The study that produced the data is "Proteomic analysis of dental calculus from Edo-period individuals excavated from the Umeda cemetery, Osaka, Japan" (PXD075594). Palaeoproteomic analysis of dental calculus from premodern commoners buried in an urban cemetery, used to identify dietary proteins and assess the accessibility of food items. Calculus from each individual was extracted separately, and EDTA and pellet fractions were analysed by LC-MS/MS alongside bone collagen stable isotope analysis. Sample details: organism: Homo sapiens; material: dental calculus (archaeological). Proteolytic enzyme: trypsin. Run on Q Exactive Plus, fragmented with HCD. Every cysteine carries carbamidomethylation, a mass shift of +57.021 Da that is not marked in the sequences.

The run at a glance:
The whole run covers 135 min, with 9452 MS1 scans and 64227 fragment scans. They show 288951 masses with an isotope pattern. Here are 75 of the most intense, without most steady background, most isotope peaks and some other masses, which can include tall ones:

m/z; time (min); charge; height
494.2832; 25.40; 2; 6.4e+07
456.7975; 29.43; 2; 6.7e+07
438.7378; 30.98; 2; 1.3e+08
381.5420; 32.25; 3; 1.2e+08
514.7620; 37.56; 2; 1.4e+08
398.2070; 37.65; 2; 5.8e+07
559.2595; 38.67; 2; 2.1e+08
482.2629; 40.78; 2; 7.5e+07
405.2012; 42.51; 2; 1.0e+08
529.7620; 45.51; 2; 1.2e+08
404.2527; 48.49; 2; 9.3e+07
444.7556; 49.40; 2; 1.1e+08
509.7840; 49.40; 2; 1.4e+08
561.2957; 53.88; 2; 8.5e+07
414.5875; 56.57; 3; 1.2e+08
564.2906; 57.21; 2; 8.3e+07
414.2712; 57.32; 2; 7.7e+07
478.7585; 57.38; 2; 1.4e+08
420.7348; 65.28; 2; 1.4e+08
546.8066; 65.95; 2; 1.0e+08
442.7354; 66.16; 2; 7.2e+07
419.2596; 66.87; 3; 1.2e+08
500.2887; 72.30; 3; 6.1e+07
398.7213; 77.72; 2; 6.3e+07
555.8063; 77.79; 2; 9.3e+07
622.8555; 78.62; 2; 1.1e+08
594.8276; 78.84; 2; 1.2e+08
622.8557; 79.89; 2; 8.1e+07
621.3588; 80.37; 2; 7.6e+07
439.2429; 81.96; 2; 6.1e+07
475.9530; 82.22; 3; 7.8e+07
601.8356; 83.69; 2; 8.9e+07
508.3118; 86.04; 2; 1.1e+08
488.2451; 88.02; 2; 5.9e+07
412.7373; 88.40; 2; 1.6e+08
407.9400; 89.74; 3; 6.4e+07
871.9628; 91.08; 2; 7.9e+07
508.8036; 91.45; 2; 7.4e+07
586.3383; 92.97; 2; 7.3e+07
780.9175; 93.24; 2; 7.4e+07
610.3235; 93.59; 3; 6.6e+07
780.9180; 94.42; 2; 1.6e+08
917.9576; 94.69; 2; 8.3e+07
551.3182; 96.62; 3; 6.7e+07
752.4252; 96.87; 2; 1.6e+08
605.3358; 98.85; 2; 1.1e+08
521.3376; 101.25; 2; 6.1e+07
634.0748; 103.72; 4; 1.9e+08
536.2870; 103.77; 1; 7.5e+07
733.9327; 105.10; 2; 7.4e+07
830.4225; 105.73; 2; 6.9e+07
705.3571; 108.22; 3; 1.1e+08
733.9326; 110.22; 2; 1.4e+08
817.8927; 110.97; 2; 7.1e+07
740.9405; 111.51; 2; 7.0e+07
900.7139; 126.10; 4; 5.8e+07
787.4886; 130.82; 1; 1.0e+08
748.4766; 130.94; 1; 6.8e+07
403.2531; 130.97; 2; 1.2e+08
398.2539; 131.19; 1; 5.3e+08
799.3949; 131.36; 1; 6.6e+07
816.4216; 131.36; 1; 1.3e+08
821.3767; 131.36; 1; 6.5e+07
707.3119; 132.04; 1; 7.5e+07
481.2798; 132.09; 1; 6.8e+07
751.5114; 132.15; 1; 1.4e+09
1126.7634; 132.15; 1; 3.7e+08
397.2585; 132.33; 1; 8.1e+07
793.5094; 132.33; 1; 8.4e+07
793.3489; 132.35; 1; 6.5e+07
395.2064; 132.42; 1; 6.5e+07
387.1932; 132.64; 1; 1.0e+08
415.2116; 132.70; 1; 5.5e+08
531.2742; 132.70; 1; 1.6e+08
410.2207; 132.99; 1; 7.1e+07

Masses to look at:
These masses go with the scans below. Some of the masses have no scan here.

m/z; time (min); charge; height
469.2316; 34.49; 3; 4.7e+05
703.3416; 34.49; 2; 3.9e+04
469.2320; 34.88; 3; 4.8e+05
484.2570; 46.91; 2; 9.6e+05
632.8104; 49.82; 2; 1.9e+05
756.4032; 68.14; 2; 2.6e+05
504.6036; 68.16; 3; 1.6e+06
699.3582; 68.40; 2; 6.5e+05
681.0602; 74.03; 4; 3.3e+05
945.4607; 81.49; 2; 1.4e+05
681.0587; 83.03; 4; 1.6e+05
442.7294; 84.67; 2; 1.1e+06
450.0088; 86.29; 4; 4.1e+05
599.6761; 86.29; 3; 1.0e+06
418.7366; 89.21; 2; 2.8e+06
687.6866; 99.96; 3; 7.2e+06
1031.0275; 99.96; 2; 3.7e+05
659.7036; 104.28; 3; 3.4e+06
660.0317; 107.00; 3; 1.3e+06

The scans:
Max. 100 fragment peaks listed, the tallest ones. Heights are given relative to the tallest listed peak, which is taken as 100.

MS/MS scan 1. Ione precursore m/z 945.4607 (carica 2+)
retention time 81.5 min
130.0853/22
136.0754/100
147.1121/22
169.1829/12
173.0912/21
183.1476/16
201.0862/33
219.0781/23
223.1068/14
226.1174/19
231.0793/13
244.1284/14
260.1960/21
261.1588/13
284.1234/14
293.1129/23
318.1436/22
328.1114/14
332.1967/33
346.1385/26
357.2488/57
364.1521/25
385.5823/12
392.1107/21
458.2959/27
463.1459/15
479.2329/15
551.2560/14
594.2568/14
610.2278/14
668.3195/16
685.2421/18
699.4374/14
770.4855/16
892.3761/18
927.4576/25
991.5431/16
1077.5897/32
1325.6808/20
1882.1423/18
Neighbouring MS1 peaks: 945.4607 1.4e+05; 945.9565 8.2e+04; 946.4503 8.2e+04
Sequence: EAYQATM(+15.99)SGYAQLTPIK isolated at M+2
Conf.: 0.90
Alternative assignments: EAYQ(+0.98)ATM(+15.99)SGYAQLTPIK isolated at M+1 - 0.05
Deamidation and a 13C precursor both add about 1 Da.
Assigned peaks under the best match: 147.11 [y1+]; 260.20 [y2+]; 357.25 [y3+]; 458.30 [y4+]; 699.44 [y6+]; 1077.59 [y10+]; 1325.68 [y12+]; 201.09 [b2+]; 364.15 [b3+]; 130.09 [y1-NH3+]; 346.14 [b3-H2O+]; 173.09 [a2+]; 136.08 [Y immonium]

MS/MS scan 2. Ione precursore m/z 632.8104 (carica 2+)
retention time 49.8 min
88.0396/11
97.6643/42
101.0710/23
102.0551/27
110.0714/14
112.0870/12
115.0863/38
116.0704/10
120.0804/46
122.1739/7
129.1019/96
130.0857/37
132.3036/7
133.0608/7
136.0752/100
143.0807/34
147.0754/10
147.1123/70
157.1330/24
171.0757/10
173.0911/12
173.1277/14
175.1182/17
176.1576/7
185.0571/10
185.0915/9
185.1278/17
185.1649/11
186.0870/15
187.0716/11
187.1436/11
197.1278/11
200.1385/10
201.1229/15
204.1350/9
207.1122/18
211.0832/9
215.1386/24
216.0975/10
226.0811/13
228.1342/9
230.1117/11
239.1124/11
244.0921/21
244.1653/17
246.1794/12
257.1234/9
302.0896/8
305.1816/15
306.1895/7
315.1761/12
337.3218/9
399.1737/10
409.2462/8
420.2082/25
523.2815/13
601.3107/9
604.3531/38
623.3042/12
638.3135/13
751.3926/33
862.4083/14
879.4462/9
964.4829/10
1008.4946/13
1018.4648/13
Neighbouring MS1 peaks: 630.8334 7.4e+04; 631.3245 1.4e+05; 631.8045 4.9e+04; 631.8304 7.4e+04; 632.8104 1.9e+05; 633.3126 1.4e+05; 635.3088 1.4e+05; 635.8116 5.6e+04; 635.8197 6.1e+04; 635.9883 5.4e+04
Sequence: AANEQLDNYVK
Conf.: 0.99
Alternative assignments: none found
Assigned peaks: 147.11 [y1+]; 246.18 [y2+]; 409.25 [y3+]; 523.28 [y4+]; 638.31 [y5+]; 751.39 [y6+]; 879.45 [y7+]; 1008.49 [y8+]; 143.08 [b2+]; 257.12 [b3+]; 129.10 [y1-H2O+]; 130.09 [y1-NH3+]; 239.11 [b3-H2O+]; 115.09 [a2+]; 88.04 [D immonium]; 101.07 [Q immonium]; 102.06 [E immonium]; 136.08 [Y immonium]

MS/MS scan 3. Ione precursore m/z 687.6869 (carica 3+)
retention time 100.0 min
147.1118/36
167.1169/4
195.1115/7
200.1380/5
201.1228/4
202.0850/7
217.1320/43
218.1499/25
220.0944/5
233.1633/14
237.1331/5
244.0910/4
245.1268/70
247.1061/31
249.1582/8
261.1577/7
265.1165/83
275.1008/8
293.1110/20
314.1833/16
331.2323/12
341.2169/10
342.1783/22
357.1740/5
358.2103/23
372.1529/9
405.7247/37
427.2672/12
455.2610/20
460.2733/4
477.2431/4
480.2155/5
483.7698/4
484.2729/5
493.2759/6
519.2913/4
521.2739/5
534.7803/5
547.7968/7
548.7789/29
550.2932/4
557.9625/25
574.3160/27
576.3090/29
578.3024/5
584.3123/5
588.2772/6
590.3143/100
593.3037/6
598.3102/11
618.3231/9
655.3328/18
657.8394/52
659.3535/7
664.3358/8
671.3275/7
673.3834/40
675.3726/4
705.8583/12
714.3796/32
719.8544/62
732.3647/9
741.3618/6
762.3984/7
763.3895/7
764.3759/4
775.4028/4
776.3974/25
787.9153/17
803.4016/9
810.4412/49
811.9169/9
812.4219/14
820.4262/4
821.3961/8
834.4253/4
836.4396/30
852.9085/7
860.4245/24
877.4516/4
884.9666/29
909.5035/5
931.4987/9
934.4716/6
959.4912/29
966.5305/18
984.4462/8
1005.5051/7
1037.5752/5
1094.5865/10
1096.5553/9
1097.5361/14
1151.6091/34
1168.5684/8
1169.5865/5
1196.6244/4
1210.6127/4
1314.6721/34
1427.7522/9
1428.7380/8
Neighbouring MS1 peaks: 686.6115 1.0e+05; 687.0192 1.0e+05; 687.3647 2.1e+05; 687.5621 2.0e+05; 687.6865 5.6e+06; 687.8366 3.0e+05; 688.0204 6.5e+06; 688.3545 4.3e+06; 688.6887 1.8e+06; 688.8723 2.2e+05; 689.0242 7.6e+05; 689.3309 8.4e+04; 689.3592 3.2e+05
Sequence: EYPPFIYGGAGVHVNELAK
Conf.: 0.99
Alternative assignments: none found
Assigned peaks: 147.11 [y1+]; 218.15 [y2+]; 331.23 [y3+]; 460.27 [y4+]; 574.32 [y5+]; 673.38 [y6+]; 810.44 [y7+]; 405.72 [y7++]; 909.50 [y8+]; 455.26 [y8++]; 966.53 [y9+]; 483.77 [y9++]; 1037.58 [y10+]; 519.29 [y10++]; 1094.59 [y11+]; 547.80 [y11++]; 1151.61 [y12+]; 576.31 [y12++]; 1314.67 [y13+]; 657.84 [y13++]; 1427.75 [y14+]; 714.38 [y14++]; 787.92 [y15++]; 836.44 [y16++]; 557.96 [y16+++]; 884.97 [y17++]; 590.31 [y17+++]; 293.11 [b2+]; 200.14 [y2-H2O+]; 201.12 [y2-NH3+]; 275.10 [b2-H2O+]; 372.15 [b3-H2O+]; 265.12 [a2+]; 167.12 [int PP-CO]; 195.11 [int PP]; 217.13 [int PF-CO]; 233.16 [int FI-CO]; 237.13 [int VH]; 244.09 [int NE]; 245.13 [int PF]; 261.16 [int FI]; 342.18 [int PPF]; 357.17 [int NEL]; 358.21 [int PFI]; 480.22 [int HVNE]; 521.27 [int PFIY]; 618.32 [int PPFIY]; 484.27 [y9++ isotope]

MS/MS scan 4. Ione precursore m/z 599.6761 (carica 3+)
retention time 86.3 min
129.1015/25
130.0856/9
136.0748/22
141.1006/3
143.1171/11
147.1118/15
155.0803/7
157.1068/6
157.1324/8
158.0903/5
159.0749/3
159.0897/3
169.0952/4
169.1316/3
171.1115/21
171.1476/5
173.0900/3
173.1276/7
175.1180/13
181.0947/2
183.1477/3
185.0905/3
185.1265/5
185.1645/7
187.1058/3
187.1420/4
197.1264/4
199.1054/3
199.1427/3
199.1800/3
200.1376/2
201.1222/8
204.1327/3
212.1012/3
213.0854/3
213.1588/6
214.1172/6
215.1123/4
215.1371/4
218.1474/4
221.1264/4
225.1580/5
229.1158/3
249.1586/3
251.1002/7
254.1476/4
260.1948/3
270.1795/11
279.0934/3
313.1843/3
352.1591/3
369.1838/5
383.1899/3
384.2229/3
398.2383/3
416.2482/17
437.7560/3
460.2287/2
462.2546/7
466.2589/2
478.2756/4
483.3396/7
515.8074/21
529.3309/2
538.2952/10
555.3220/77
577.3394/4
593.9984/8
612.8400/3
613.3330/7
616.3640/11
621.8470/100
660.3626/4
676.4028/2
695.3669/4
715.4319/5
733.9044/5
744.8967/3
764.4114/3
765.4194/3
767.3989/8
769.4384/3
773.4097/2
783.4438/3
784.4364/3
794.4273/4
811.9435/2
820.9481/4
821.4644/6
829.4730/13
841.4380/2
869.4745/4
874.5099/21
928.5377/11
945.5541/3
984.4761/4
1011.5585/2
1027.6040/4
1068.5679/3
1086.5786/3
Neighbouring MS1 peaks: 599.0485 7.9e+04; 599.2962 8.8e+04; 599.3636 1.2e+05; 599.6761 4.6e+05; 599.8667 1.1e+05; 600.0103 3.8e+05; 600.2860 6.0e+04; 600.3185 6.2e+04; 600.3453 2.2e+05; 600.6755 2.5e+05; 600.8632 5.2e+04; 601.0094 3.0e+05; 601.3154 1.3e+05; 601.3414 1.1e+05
Sequence: RLGIDPDRPTVVFVGR
Conf.: 0.99
Alternative assignments: none found
Assigned peaks: 175.12 [y1+]; 478.28 [y4+]; 577.34 [y5+]; 676.40 [y6+]; 874.51 [y8+]; 437.76 [y8++]; 515.81 [y9++]; 621.85 [y11++]; 764.41 [y14++]; 820.95 [y15++]; 555.32 [b5+]; 767.40 [b7+]; 462.25 [b8++]; 660.36 [b12++]; 733.90 [b13++]; 783.44 [b14++]; 811.94 [b15++]; 157.11 [y1-H2O+]; 158.09 [y1-NH3+]; 215.11 [y2-NH3+]; 612.84 [y11-H2O++]; 613.33 [y11-NH3++]; 538.30 [b5-NH3+]; 594.00 [precursor-NH3+++]; 143.12 [int LG-CO]; 171.11 [int LG]; 171.15 [int VV-CO]; 173.13 [int TV-CO]; 181.09 [int PT-H2O]; 185.09 [int DP-CO]; 199.11 [int PT]; 199.14 [int VV]; 201.12 [int TV]; 213.09 [int DP]; 229.12 [int ID]; 369.18 [int PDR]; 383.19 [int GIDP]

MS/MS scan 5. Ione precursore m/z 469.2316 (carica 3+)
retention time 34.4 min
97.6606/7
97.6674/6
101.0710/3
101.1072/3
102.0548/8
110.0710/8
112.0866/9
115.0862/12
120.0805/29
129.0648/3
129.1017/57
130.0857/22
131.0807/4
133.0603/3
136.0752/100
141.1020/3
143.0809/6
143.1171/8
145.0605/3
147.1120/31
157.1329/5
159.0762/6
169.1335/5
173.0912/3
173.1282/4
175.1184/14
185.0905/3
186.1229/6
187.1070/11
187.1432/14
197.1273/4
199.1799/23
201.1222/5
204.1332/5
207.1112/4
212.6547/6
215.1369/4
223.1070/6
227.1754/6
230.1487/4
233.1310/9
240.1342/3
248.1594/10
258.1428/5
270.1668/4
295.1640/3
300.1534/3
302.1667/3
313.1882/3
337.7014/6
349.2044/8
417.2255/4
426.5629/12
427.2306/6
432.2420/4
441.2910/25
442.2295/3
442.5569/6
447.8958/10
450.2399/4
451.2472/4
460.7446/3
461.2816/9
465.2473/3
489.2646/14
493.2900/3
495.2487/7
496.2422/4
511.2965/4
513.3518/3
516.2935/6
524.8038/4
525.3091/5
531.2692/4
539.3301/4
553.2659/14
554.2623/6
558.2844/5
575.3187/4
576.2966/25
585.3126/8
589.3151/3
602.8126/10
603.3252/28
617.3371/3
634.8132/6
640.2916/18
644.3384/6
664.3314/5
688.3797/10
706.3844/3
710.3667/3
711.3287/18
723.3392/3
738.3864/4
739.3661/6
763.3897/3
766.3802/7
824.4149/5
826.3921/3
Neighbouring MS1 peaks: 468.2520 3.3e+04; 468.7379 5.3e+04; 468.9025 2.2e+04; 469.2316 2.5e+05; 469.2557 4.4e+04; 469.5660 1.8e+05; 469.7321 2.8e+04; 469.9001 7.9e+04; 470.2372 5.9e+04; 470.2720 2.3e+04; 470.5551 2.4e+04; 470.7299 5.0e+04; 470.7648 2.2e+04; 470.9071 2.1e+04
Sequence: M(+15.99)LRVSYSGM(+15.99)TTK
Conf.: 0.99
Alternative assignments: none found
Assigned peaks: 147.11 [y1+]; 248.16 [y2+]; 349.20 [y3+]; 496.24 [y4+]; 553.27 [y5+]; 640.29 [y6+]; 417.23 [b3+]; 516.29 [b4+]; 603.33 [b5+]; 302.17 [b5++]; 766.38 [b6+]; 129.10 [y1-H2O+]; 130.09 [y1-NH3+]; 230.15 [y2-H2O+]; 432.24 [y4-CH4SO+]; 489.26 [y5-CH4SO+]; 576.30 [y6-CH4SO+]; 826.39 [y8-CH4SO+]; 197.13 [b2-CH4SO+]; 539.33 [b5-CH4SO+]; 585.31 [b5-H2O+]; 233.13 [a2+]; 447.90 [precursor-CH4SO+++]; 101.11 [K immonium]; 112.09 [R-NH3 immonium]; 136.08 [Y immonium]

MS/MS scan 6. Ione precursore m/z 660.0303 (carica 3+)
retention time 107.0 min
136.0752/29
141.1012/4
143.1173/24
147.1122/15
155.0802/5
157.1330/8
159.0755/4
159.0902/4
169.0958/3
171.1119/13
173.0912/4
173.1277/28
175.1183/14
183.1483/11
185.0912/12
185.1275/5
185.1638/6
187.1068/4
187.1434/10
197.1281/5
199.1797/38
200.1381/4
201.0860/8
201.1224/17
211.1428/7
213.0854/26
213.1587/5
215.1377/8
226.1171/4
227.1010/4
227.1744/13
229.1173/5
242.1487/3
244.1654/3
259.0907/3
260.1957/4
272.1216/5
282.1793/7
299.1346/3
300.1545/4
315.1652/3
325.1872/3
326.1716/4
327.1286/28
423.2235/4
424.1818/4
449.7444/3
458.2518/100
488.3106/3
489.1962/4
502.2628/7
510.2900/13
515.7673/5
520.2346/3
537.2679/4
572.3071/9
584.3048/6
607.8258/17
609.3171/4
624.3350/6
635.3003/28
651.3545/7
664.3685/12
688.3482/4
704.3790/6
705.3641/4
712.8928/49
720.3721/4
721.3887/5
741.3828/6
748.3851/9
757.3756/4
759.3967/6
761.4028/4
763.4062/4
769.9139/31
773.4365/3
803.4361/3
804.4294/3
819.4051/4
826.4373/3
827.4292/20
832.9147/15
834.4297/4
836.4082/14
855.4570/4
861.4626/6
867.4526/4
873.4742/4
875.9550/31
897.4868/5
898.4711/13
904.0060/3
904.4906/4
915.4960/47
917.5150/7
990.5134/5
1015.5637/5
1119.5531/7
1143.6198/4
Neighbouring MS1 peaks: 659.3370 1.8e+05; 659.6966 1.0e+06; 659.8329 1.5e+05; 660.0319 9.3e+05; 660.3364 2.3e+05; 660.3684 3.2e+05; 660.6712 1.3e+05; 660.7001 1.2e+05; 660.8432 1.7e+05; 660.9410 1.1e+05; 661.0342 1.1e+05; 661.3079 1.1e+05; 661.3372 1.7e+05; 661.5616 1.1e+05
Sequence: LLPN(+0.98)NPLALDPLGTSRER isolated at M+1
Conf.: 0.85
Alternative assignments: something unlisted - 0.15
Assigned peaks: 175.12 [y1+]; 705.36 [y6+]; 915.50 [y8+]; 458.25 [y8++]; 515.77 [y9++]; 572.31 [y10++]; 607.83 [y11++]; 664.37 [y12++]; 712.89 [y13++]; 769.91 [y14++]; 827.43 [y15++]; 875.96 [y16++]; 584.30 [y16+++]; 227.17 [b2+]; 897.49 [y8-H2O+]; 898.47 [y8-NH3+]; 704.38 [y13-NH3++]; 761.40 [y14-NH3++]; 199.18 [a2+]; 143.12 [int LG-CO]; 157.13 [int LA-CO]; 159.08 [int GT]; 171.11 [int LG]; 183.15 [int LP-CO]; 185.09 [int PN(+0.98)-CO]; 185.13 [int LA]; 201.12 [int LD-CO]; 211.14 [int LP]; 213.09 [int PN(+0.98)]; 229.12 [int LD]; 282.18 [int PLA]; 300.15 [int ALD]; 325.19 [int NPL]; 326.17 [int LPN(+0.98)]; 327.13 [int PN(+0.98)N]; 424.18 [int PN(+0.98)NP]; 510.29 [int PLALD]; 537.27 [int PN(+0.98)NPL]

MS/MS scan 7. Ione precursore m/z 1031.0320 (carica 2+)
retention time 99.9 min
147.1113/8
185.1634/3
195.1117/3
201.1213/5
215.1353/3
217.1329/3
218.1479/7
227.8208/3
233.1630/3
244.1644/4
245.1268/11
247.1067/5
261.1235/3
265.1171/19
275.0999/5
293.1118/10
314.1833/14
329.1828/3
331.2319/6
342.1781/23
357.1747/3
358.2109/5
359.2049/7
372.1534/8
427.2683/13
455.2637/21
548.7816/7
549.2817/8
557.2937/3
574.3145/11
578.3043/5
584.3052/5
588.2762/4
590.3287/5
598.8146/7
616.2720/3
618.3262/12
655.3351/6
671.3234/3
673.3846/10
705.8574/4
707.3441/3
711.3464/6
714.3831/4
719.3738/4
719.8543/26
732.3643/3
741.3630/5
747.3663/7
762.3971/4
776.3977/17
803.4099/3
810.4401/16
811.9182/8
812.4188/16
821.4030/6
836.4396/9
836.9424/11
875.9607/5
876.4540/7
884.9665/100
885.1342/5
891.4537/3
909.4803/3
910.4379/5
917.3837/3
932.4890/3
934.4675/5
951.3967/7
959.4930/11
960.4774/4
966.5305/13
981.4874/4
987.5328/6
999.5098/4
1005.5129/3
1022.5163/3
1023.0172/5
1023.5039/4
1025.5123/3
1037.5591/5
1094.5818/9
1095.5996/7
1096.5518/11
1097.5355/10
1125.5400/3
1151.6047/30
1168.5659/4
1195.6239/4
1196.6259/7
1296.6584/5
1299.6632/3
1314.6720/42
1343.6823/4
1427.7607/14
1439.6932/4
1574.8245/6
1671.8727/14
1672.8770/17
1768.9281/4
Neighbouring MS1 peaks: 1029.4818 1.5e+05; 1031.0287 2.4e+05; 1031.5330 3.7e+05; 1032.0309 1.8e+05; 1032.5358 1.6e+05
The same neutral mass as scan 3, at another charge and at about the same time. The peaks in common include that scan's y10+, y11+, y12+, y13+, y14+, y14++, y16++ and y17++.
Sequence: EYPPFIYGGAGVHVNELAK
Conf.: 0.90
Alternative assignments: none found
Assigned peaks: 147.11 [y1+]; 218.15 [y2+]; 331.23 [y3+]; 574.31 [y5+]; 673.38 [y6+]; 810.44 [y7+]; 966.53 [y9+]; 1037.56 [y10+]; 1094.58 [y11+]; 1151.60 [y12+]; 1314.67 [y13+]; 1427.76 [y14+]; 714.38 [y14++]; 1574.82 [y15+]; 1671.87 [y16+]; 836.44 [y16++]; 1768.93 [y17+]; 884.97 [y17++]; 293.11 [b2+]; 747.37 [b6+]; 910.44 [b7+]; 201.12 [y2-NH3+]; 557.29 [y5-NH3+]; 1296.66 [y13-H2O+]; 875.96 [y17-H2O++]; 876.45 [y17-NH3++]; 275.10 [b2-H2O+]; 372.15 [b3-H2O+]; 616.27 [b5-H2O+]; 265.12 [a2+]; 719.37 [a6+]; 1022.52 [precursor-NH3++]; 195.11 [int PP]; 217.13 [int PF-CO]; 245.13 [int PF]; 261.12 [int YP]; 342.18 [int PPF]; 357.17 [int NEL]; 358.21 [int PFI]; 455.26 [int PPFI]; 618.33 [int PPFIY]; 836.94 [y16++ isotope]; 1023.02 [precursor-NH3++ isotope]; 1672.88 [y16+ isotope]

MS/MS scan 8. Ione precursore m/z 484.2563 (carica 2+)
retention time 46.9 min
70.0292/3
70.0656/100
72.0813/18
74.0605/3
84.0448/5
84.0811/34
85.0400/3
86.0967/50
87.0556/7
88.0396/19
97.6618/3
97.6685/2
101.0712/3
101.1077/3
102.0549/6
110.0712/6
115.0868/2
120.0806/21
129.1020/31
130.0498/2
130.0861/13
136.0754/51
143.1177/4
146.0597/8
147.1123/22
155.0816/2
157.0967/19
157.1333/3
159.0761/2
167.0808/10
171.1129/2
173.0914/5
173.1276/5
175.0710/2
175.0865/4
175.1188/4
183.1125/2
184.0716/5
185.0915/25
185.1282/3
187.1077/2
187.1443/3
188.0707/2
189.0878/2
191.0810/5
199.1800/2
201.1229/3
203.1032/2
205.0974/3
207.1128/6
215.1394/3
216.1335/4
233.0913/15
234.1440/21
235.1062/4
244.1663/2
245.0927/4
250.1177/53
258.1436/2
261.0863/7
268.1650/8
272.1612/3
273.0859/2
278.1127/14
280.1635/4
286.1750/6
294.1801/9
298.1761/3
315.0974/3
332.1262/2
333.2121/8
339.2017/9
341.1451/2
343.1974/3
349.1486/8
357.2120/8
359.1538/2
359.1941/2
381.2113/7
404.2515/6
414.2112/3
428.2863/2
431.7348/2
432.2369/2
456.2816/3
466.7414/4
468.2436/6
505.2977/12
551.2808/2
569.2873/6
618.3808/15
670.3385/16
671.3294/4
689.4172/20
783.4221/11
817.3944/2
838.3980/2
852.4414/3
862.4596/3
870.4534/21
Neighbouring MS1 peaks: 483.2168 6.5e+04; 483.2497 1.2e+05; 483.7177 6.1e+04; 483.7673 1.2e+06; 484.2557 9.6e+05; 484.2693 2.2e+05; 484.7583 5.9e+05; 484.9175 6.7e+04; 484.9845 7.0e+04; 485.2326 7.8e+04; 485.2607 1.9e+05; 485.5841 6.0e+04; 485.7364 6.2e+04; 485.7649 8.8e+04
Sequence: PSITTSSFK
Conf.: 0.99
Alternative assignments: none found
Assigned peaks: 147.11 [y1+]; 294.18 [y2+]; 381.21 [y3+]; 468.24 [y4+]; 569.29 [y5+]; 670.34 [y6+]; 783.42 [y7+]; 870.45 [y8+]; 185.09 [b2+]; 298.18 [b3+]; 129.10 [y1-H2O+]; 130.09 [y1-NH3+]; 551.28 [y5-H2O+]; 852.44 [y8-H2O+]; 167.08 [b2-H2O+]; 280.16 [b3-H2O+]; 157.10 [a2+]; 70.07 [P immonium]; 74.06 [T immonium]; 84.08 [K-NH3 immonium]; 86.10 [L/I immonium]; 101.11 [K immonium]; 120.08 [F immonium]

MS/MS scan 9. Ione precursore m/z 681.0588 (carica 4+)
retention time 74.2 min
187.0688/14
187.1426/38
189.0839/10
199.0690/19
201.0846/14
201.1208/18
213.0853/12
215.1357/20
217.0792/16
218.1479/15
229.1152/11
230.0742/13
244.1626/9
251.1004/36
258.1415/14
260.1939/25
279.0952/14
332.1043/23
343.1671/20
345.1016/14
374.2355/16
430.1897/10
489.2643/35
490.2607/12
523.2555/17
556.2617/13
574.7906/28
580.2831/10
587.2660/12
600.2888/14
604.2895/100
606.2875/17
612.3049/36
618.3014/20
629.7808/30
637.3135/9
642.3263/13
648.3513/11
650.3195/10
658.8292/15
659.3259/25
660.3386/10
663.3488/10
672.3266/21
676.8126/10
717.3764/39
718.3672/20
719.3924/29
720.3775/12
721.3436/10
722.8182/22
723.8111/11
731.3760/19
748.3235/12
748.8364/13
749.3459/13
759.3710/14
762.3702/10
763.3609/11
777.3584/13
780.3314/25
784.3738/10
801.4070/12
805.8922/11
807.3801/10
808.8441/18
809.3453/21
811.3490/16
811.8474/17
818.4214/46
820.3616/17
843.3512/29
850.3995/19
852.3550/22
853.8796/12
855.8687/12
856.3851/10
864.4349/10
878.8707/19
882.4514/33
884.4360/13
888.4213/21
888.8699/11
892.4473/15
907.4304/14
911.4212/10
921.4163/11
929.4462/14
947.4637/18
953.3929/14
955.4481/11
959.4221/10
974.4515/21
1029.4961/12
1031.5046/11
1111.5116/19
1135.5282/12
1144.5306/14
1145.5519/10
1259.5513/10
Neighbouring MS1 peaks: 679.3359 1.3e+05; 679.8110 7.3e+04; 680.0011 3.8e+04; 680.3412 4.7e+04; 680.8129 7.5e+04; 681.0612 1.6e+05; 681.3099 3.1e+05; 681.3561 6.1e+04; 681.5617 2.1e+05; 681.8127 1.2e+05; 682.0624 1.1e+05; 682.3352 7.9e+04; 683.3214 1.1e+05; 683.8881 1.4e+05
Sequence: RGEPTAFQSHM(+15.99)WDGSAETLDDNIK
Conf.: 0.99
Alternative assignments: none found
Assigned peaks: 260.19 [y2+]; 374.24 [y3+]; 489.26 [y4+]; 604.29 [y5+]; 717.38 [y6+]; 818.42 [y7+]; 947.46 [y8+]; 343.17 [b3+]; 612.30 [b6+]; 759.37 [b7+]; 974.45 [b9+]; 1111.51 [b10+]; 556.26 [b10++]; 629.78 [b11++]; 722.82 [b12++]; 780.33 [b13++]; 808.84 [b14++]; 852.36 [b15++]; 587.27 [y5-NH3+]; 929.45 [y8-H2O+]; 1144.53 [y11-H2O+]; 1259.55 [y12-H2O+]; 723.81 [y13-NH3++]; 523.26 [b5-H2O+]; 843.35 [b15-H2O++]; 878.87 [b16-H2O++]; 731.38 [a7+]; 345.10 [int DDN]; 809.35 [b14++ isotope]

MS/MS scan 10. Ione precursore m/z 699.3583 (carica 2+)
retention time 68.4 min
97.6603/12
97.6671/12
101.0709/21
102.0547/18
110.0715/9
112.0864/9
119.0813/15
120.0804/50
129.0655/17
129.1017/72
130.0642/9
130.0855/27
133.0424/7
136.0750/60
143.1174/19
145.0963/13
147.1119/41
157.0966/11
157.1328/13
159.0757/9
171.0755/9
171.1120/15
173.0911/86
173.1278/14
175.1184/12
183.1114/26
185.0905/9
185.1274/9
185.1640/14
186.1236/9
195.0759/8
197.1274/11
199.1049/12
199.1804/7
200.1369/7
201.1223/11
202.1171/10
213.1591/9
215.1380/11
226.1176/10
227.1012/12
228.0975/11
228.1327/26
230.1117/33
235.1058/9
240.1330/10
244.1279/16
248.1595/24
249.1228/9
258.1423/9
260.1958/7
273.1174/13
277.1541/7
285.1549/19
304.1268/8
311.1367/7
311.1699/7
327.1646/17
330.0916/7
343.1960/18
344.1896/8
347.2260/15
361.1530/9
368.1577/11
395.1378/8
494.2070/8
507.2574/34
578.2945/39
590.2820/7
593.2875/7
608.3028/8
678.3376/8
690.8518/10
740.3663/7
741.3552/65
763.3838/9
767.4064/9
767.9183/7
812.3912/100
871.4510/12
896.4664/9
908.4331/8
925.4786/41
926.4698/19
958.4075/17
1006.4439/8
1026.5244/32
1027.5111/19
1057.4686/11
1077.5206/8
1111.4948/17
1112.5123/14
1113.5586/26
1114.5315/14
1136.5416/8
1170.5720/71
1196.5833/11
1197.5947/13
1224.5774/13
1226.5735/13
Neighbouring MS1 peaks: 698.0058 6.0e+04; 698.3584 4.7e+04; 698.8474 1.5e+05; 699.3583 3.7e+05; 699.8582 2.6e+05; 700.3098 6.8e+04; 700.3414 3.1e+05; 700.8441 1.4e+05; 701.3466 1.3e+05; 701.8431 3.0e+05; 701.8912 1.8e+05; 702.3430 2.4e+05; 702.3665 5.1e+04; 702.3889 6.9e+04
Sequence: GAVGSTLAYACVTK
Conf.: 0.99
Alternative assignments: none found
Assigned peaks: 147.11 [y1+]; 248.16 [y2+]; 347.23 [y3+]; 507.26 [y4+]; 578.29 [y5+]; 741.36 [y6+]; 812.39 [y7+]; 925.48 [y8+]; 1026.52 [y9+]; 1113.56 [y10+]; 1170.57 [y11+]; 129.07 [b2+]; 228.13 [b3+]; 285.15 [b4+]; 129.10 [y1-H2O+]; 130.09 [y1-NH3+]; 101.07 [a2+]; 200.14 [a3+]; 226.12 [int VGS-H2O]; 244.13 [int VGS]; 361.15 [int CVT]; 395.14 [int YAC]; 494.21 [int YACV]; 133.04 [C(cam) immonium]; 136.08 [Y immonium]

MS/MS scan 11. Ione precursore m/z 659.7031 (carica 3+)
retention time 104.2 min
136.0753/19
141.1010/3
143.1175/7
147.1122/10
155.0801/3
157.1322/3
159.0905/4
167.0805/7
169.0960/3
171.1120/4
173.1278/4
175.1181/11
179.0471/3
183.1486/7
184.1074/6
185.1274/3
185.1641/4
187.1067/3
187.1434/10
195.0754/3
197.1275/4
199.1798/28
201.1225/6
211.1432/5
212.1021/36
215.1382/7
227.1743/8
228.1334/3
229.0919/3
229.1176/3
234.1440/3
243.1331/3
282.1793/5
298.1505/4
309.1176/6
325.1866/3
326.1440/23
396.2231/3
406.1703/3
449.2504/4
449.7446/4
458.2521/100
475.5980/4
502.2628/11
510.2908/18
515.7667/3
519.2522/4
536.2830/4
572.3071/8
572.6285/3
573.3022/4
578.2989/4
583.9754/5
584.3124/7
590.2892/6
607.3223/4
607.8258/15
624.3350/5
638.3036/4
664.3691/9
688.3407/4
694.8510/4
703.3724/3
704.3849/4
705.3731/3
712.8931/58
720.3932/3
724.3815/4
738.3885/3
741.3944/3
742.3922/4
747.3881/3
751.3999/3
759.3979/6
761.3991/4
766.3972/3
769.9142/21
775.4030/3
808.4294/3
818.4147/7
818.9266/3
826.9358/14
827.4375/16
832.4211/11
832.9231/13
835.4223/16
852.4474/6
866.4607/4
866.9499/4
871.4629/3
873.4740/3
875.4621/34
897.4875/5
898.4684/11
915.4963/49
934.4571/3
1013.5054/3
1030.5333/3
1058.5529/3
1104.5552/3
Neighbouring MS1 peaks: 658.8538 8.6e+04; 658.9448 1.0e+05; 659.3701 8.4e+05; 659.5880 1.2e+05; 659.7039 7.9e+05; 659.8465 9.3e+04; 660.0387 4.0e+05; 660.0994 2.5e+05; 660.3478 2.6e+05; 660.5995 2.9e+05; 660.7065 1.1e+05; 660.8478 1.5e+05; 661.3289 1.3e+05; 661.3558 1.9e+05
Sequence: LLPNNPLALDPLGTSRER isolated at M+1
Conf.: 0.99
Alternative assignments: none found
Assigned peaks: 175.12 [y1+]; 915.50 [y8+]; 458.25 [y8++]; 515.77 [y9++]; 572.31 [y10++]; 607.83 [y11++]; 664.37 [y12++]; 712.89 [y13++]; 769.91 [y14++]; 826.94 [y15++]; 875.46 [y16++]; 583.98 [y16+++]; 227.17 [b2+]; 688.34 [y6-NH3+]; 897.49 [y8-H2O+]; 898.47 [y8-NH3+]; 449.25 [y8-H2O++]; 1013.51 [y9-NH3+]; 704.38 [y13-NH3++]; 761.40 [y14-NH3++]; 818.41 [y15-NH3++]; 866.46 [y16-H2O++]; 866.95 [y16-NH3++]; 199.18 [a2+]; 143.12 [int LG-CO]; 157.13 [int LA-CO]; 171.11 [int LG]; 183.15 [int LP-CO]; 184.11 [int PN-CO]; 185.13 [int LA]; 201.12 [int LD-CO]; 211.14 [int LP]; 212.10 [int PN]; 229.09 [int NN]; 229.12 [int LD]; 282.18 [int PLA]; 325.19 [int LPN]; 326.14 [int PNN]; 396.22 [int NPLA]; 510.29 [int PLALD]; 536.28 [int PNNPL]; 584.31 [y16+++ isotope]; 827.44 [y15++ isotope]

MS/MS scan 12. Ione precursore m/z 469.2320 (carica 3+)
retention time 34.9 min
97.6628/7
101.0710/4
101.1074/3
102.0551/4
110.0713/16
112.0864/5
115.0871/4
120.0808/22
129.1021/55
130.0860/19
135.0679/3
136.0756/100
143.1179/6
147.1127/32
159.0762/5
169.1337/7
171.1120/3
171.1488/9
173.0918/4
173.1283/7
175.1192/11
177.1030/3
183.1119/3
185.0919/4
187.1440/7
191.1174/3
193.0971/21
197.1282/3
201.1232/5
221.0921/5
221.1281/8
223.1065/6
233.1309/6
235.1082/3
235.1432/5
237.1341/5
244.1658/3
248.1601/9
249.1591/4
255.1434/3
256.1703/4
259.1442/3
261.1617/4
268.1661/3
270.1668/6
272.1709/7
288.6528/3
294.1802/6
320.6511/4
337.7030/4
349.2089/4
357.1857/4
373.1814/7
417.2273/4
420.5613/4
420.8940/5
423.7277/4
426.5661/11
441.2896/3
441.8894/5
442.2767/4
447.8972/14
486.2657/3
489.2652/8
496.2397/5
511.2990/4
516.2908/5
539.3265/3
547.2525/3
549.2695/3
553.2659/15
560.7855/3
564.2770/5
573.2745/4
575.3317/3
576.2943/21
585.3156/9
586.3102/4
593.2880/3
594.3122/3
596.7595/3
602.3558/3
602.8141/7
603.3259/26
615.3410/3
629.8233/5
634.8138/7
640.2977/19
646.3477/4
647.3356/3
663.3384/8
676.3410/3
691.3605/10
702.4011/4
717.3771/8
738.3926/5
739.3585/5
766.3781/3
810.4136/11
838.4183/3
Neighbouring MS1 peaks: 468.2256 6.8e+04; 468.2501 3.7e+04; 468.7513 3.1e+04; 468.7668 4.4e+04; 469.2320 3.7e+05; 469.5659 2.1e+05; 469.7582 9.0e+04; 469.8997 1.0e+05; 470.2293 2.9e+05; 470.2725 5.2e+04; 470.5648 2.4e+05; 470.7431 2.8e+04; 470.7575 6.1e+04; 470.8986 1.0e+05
The same precursor as scan 5 and at about the same time. Shared peaks include that scan's b5+, b6+, y1+, y2+, y3+, y4+, y5+ and y6+.
Sequence: M(+15.99)LRVSYSGM(+15.99)TTK
Conf.: 0.99
Alternative assignments: none found
Assigned peaks: 147.11 [y1+]; 248.16 [y2+]; 349.21 [y3+]; 496.24 [y4+]; 553.27 [y5+]; 640.30 [y6+]; 320.65 [y6++]; 573.27 [y10++]; 629.82 [y11++]; 417.23 [b3+]; 516.29 [b4+]; 603.33 [b5+]; 766.38 [b6+]; 129.10 [y1-H2O+]; 130.09 [y1-NH3+]; 489.27 [y5-CH4SO+]; 576.29 [y6-CH4SO+]; 288.65 [y6-CH4SO++]; 739.36 [y7-CH4SO+]; 564.28 [y10-H2O++]; 197.13 [b2-CH4SO+]; 539.33 [b5-CH4SO+]; 585.32 [b5-H2O+]; 586.31 [b5-NH3+]; 233.13 [a2+]; 575.33 [a5+]; 738.39 [a6+]; 447.90 [precursor-CH4SO+++]; 101.11 [K immonium]; 112.09 [R-NH3 immonium]; 136.08 [Y immonium]

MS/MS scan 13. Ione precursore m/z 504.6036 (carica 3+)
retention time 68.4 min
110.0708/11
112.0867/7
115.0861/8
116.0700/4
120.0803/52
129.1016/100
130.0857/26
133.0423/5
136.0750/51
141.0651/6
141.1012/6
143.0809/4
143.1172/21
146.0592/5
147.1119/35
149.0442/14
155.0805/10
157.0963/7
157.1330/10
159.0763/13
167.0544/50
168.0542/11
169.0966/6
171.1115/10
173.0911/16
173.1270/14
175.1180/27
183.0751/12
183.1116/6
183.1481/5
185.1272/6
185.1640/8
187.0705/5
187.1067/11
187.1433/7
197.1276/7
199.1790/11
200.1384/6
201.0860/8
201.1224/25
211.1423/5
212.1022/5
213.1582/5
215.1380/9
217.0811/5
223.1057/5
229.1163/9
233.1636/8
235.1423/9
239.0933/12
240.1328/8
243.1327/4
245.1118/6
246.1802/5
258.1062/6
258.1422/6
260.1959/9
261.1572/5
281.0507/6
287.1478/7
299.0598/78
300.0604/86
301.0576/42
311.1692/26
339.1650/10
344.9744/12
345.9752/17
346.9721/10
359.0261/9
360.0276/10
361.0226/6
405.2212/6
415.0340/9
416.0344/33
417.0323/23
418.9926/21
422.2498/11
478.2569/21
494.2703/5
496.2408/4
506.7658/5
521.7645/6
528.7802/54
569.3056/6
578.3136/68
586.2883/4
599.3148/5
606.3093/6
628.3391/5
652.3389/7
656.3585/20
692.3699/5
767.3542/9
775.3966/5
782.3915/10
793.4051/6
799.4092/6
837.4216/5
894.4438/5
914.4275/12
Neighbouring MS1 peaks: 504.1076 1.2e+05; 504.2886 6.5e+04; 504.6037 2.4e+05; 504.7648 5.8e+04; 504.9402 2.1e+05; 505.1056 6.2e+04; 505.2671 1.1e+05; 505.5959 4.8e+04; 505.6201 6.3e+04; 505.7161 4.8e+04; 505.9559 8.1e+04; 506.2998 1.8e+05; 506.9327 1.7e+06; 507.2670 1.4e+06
Sequence: EAGVVTGVGFTYRR
Conf.: 0.98
Alternative assignments: none found
Assigned peaks: 175.12 [y1+]; 799.41 [y6+]; 478.26 [y8++]; 528.78 [y9++]; 578.31 [y10++]; 656.36 [y12++]; 201.09 [b2+]; 258.11 [b3+]; 782.39 [y6-NH3+]; 569.31 [y10-H2O++]; 183.08 [b2-H2O+]; 339.17 [b4-H2O+]; 173.09 [a2+]; 240.13 [int VTG-H2O]; 258.14 [int VTG]; 112.09 [R-NH3 immonium]; 120.08 [F immonium]; 136.08 [Y immonium]

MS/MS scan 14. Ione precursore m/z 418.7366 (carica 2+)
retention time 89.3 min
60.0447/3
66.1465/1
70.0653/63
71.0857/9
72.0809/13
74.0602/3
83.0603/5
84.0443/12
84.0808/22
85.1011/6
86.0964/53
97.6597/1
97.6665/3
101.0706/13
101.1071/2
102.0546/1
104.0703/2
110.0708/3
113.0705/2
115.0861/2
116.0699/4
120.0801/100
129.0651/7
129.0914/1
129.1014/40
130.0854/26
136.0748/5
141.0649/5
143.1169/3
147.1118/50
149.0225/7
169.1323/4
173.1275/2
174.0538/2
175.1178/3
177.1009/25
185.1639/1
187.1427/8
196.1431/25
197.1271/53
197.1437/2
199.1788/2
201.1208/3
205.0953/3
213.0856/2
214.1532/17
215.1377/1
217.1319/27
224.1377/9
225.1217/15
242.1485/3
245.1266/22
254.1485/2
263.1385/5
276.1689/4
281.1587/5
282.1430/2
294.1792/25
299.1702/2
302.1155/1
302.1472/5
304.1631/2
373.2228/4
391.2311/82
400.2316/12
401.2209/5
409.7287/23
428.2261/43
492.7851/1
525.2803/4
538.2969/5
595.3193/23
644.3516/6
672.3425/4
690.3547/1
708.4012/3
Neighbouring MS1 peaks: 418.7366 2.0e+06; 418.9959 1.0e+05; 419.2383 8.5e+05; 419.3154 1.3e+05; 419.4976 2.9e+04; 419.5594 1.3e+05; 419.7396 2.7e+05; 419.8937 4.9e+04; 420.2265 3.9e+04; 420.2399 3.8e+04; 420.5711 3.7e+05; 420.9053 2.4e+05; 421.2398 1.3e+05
Sequence: QLGFPFK
Conf.: 0.99
Alternative assignments: none found
Assigned peaks: 147.11 [y1+]; 294.18 [y2+]; 391.23 [y3+]; 538.30 [y4+]; 595.32 [y5+]; 708.40 [y6+]; 242.15 [b2+]; 299.17 [b3+]; 690.35 [b6+]; 129.10 [y1-H2O+]; 130.09 [y1-NH3+]; 276.17 [y2-H2O+]; 373.22 [y3-H2O+]; 224.14 [b2-H2O+]; 225.12 [b2-NH3+]; 281.16 [b3-H2O+]; 282.14 [b3-NH3+]; 428.23 [b4-H2O+]; 525.28 [b5-H2O+]; 672.34 [b6-H2O+]; 101.07 [a1+]; 214.15 [a2+]; 409.73 [precursor-H2O++]; 177.10 [int GF-CO]; 205.10 [int GF]; 217.13 [int FP-CO]; 245.13 [int FP]; 302.15 [int GFP]; 70.07 [P immonium]; 84.04 [Q-NH3 immonium]; 84.08 [K-NH3 immonium]; 86.10 [L/I immonium]; 101.11 [K immonium]; 120.08 [F immonium]

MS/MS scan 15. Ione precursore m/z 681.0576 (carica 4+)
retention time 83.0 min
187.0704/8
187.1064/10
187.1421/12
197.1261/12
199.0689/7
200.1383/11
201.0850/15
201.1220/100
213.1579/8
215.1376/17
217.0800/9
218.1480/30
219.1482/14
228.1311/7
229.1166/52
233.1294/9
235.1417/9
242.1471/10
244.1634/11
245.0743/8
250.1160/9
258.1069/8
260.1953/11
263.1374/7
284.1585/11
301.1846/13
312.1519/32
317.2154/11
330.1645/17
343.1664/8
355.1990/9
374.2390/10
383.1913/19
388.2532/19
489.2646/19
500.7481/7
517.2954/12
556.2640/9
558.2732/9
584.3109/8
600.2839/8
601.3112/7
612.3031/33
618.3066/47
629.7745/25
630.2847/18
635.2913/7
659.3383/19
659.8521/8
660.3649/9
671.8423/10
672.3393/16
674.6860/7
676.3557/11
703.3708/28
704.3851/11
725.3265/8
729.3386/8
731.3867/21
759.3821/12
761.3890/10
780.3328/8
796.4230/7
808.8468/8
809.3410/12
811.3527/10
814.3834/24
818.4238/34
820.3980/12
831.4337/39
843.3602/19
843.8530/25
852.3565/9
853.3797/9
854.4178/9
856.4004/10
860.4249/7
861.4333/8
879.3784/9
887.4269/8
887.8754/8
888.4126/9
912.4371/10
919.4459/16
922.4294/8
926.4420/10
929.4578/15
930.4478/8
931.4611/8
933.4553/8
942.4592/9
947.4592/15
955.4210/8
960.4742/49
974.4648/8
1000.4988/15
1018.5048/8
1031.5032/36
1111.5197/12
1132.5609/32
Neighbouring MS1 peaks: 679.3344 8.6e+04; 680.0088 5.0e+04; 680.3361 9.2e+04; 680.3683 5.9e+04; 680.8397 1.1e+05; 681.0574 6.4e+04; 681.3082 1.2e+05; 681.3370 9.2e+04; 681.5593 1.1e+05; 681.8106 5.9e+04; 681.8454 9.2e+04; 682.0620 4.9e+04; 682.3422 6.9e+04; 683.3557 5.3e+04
Same precursor as scan 9, but 9 min later. Recurring here: scan 9's b13++, b14++, b15++, y2+, y3+, y4+, y7+ and y8+.
Sequence: RGEPTAFQSHM(+15.99)WDGSAETLDDNIK
Conf.: 0.99
Alternative assignments: none found
Assigned peaks: 260.20 [y2+]; 374.24 [y3+]; 489.26 [y4+]; 818.42 [y7+]; 947.46 [y8+]; 1018.50 [y9+]; 343.17 [b3+]; 612.30 [b6+]; 759.38 [b7+]; 887.43 [b8+]; 974.46 [b9+]; 1111.52 [b10+]; 556.26 [b10++]; 629.77 [b11++]; 780.33 [b13++]; 808.85 [b14++]; 852.36 [b15++]; 887.88 [b16++]; 929.46 [y8-H2O+]; 930.45 [y8-NH3+]; 1000.50 [y9-H2O+]; 500.75 [y9-H2O++]; 630.28 [y12-H2O++]; 843.36 [b15-H2O++]; 843.85 [b15-NH3++]; 879.38 [b16-NH3++]; 584.31 [a6+]; 312.15 [int TLD-H2O]; 330.16 [int TLD]

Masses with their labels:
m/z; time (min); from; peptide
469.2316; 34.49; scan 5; M(+15.99)LRVSYSGM(+15.99)TTK
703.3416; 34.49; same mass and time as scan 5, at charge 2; M(+15.99)LRVSYSGM(+15.99)TTK
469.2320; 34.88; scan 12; M(+15.99)LRVSYSGM(+15.99)TTK
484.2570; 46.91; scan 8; PSITTSSFK
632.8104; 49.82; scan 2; AANEQLDNYVK
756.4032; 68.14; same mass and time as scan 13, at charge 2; EAGVVTGVGFTYRR
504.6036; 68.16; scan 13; EAGVVTGVGFTYRR
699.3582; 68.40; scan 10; GAVGSTLAYACVTK
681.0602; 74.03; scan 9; RGEPTAFQSHM(+15.99)WDGSAETLDDNIK
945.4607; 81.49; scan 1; EAYQATM(+15.99)SGYAQLTPIK isolated at M+2
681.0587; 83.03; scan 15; RGEPTAFQSHM(+15.99)WDGSAETLDDNIK
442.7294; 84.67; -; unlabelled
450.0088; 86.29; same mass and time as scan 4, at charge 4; RLGIDPDRPTVVFVGR
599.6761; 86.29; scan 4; RLGIDPDRPTVVFVGR
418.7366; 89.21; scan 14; QLGFPFK
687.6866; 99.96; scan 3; EYPPFIYGGAGVHVNELAK
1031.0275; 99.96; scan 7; EYPPFIYGGAGVHVNELAK
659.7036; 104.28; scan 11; LLPNNPLALDPLGTSRER isolated at M+1
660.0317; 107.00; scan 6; LLPN(+0.98)NPLALDPLGTSRER isolated at M+1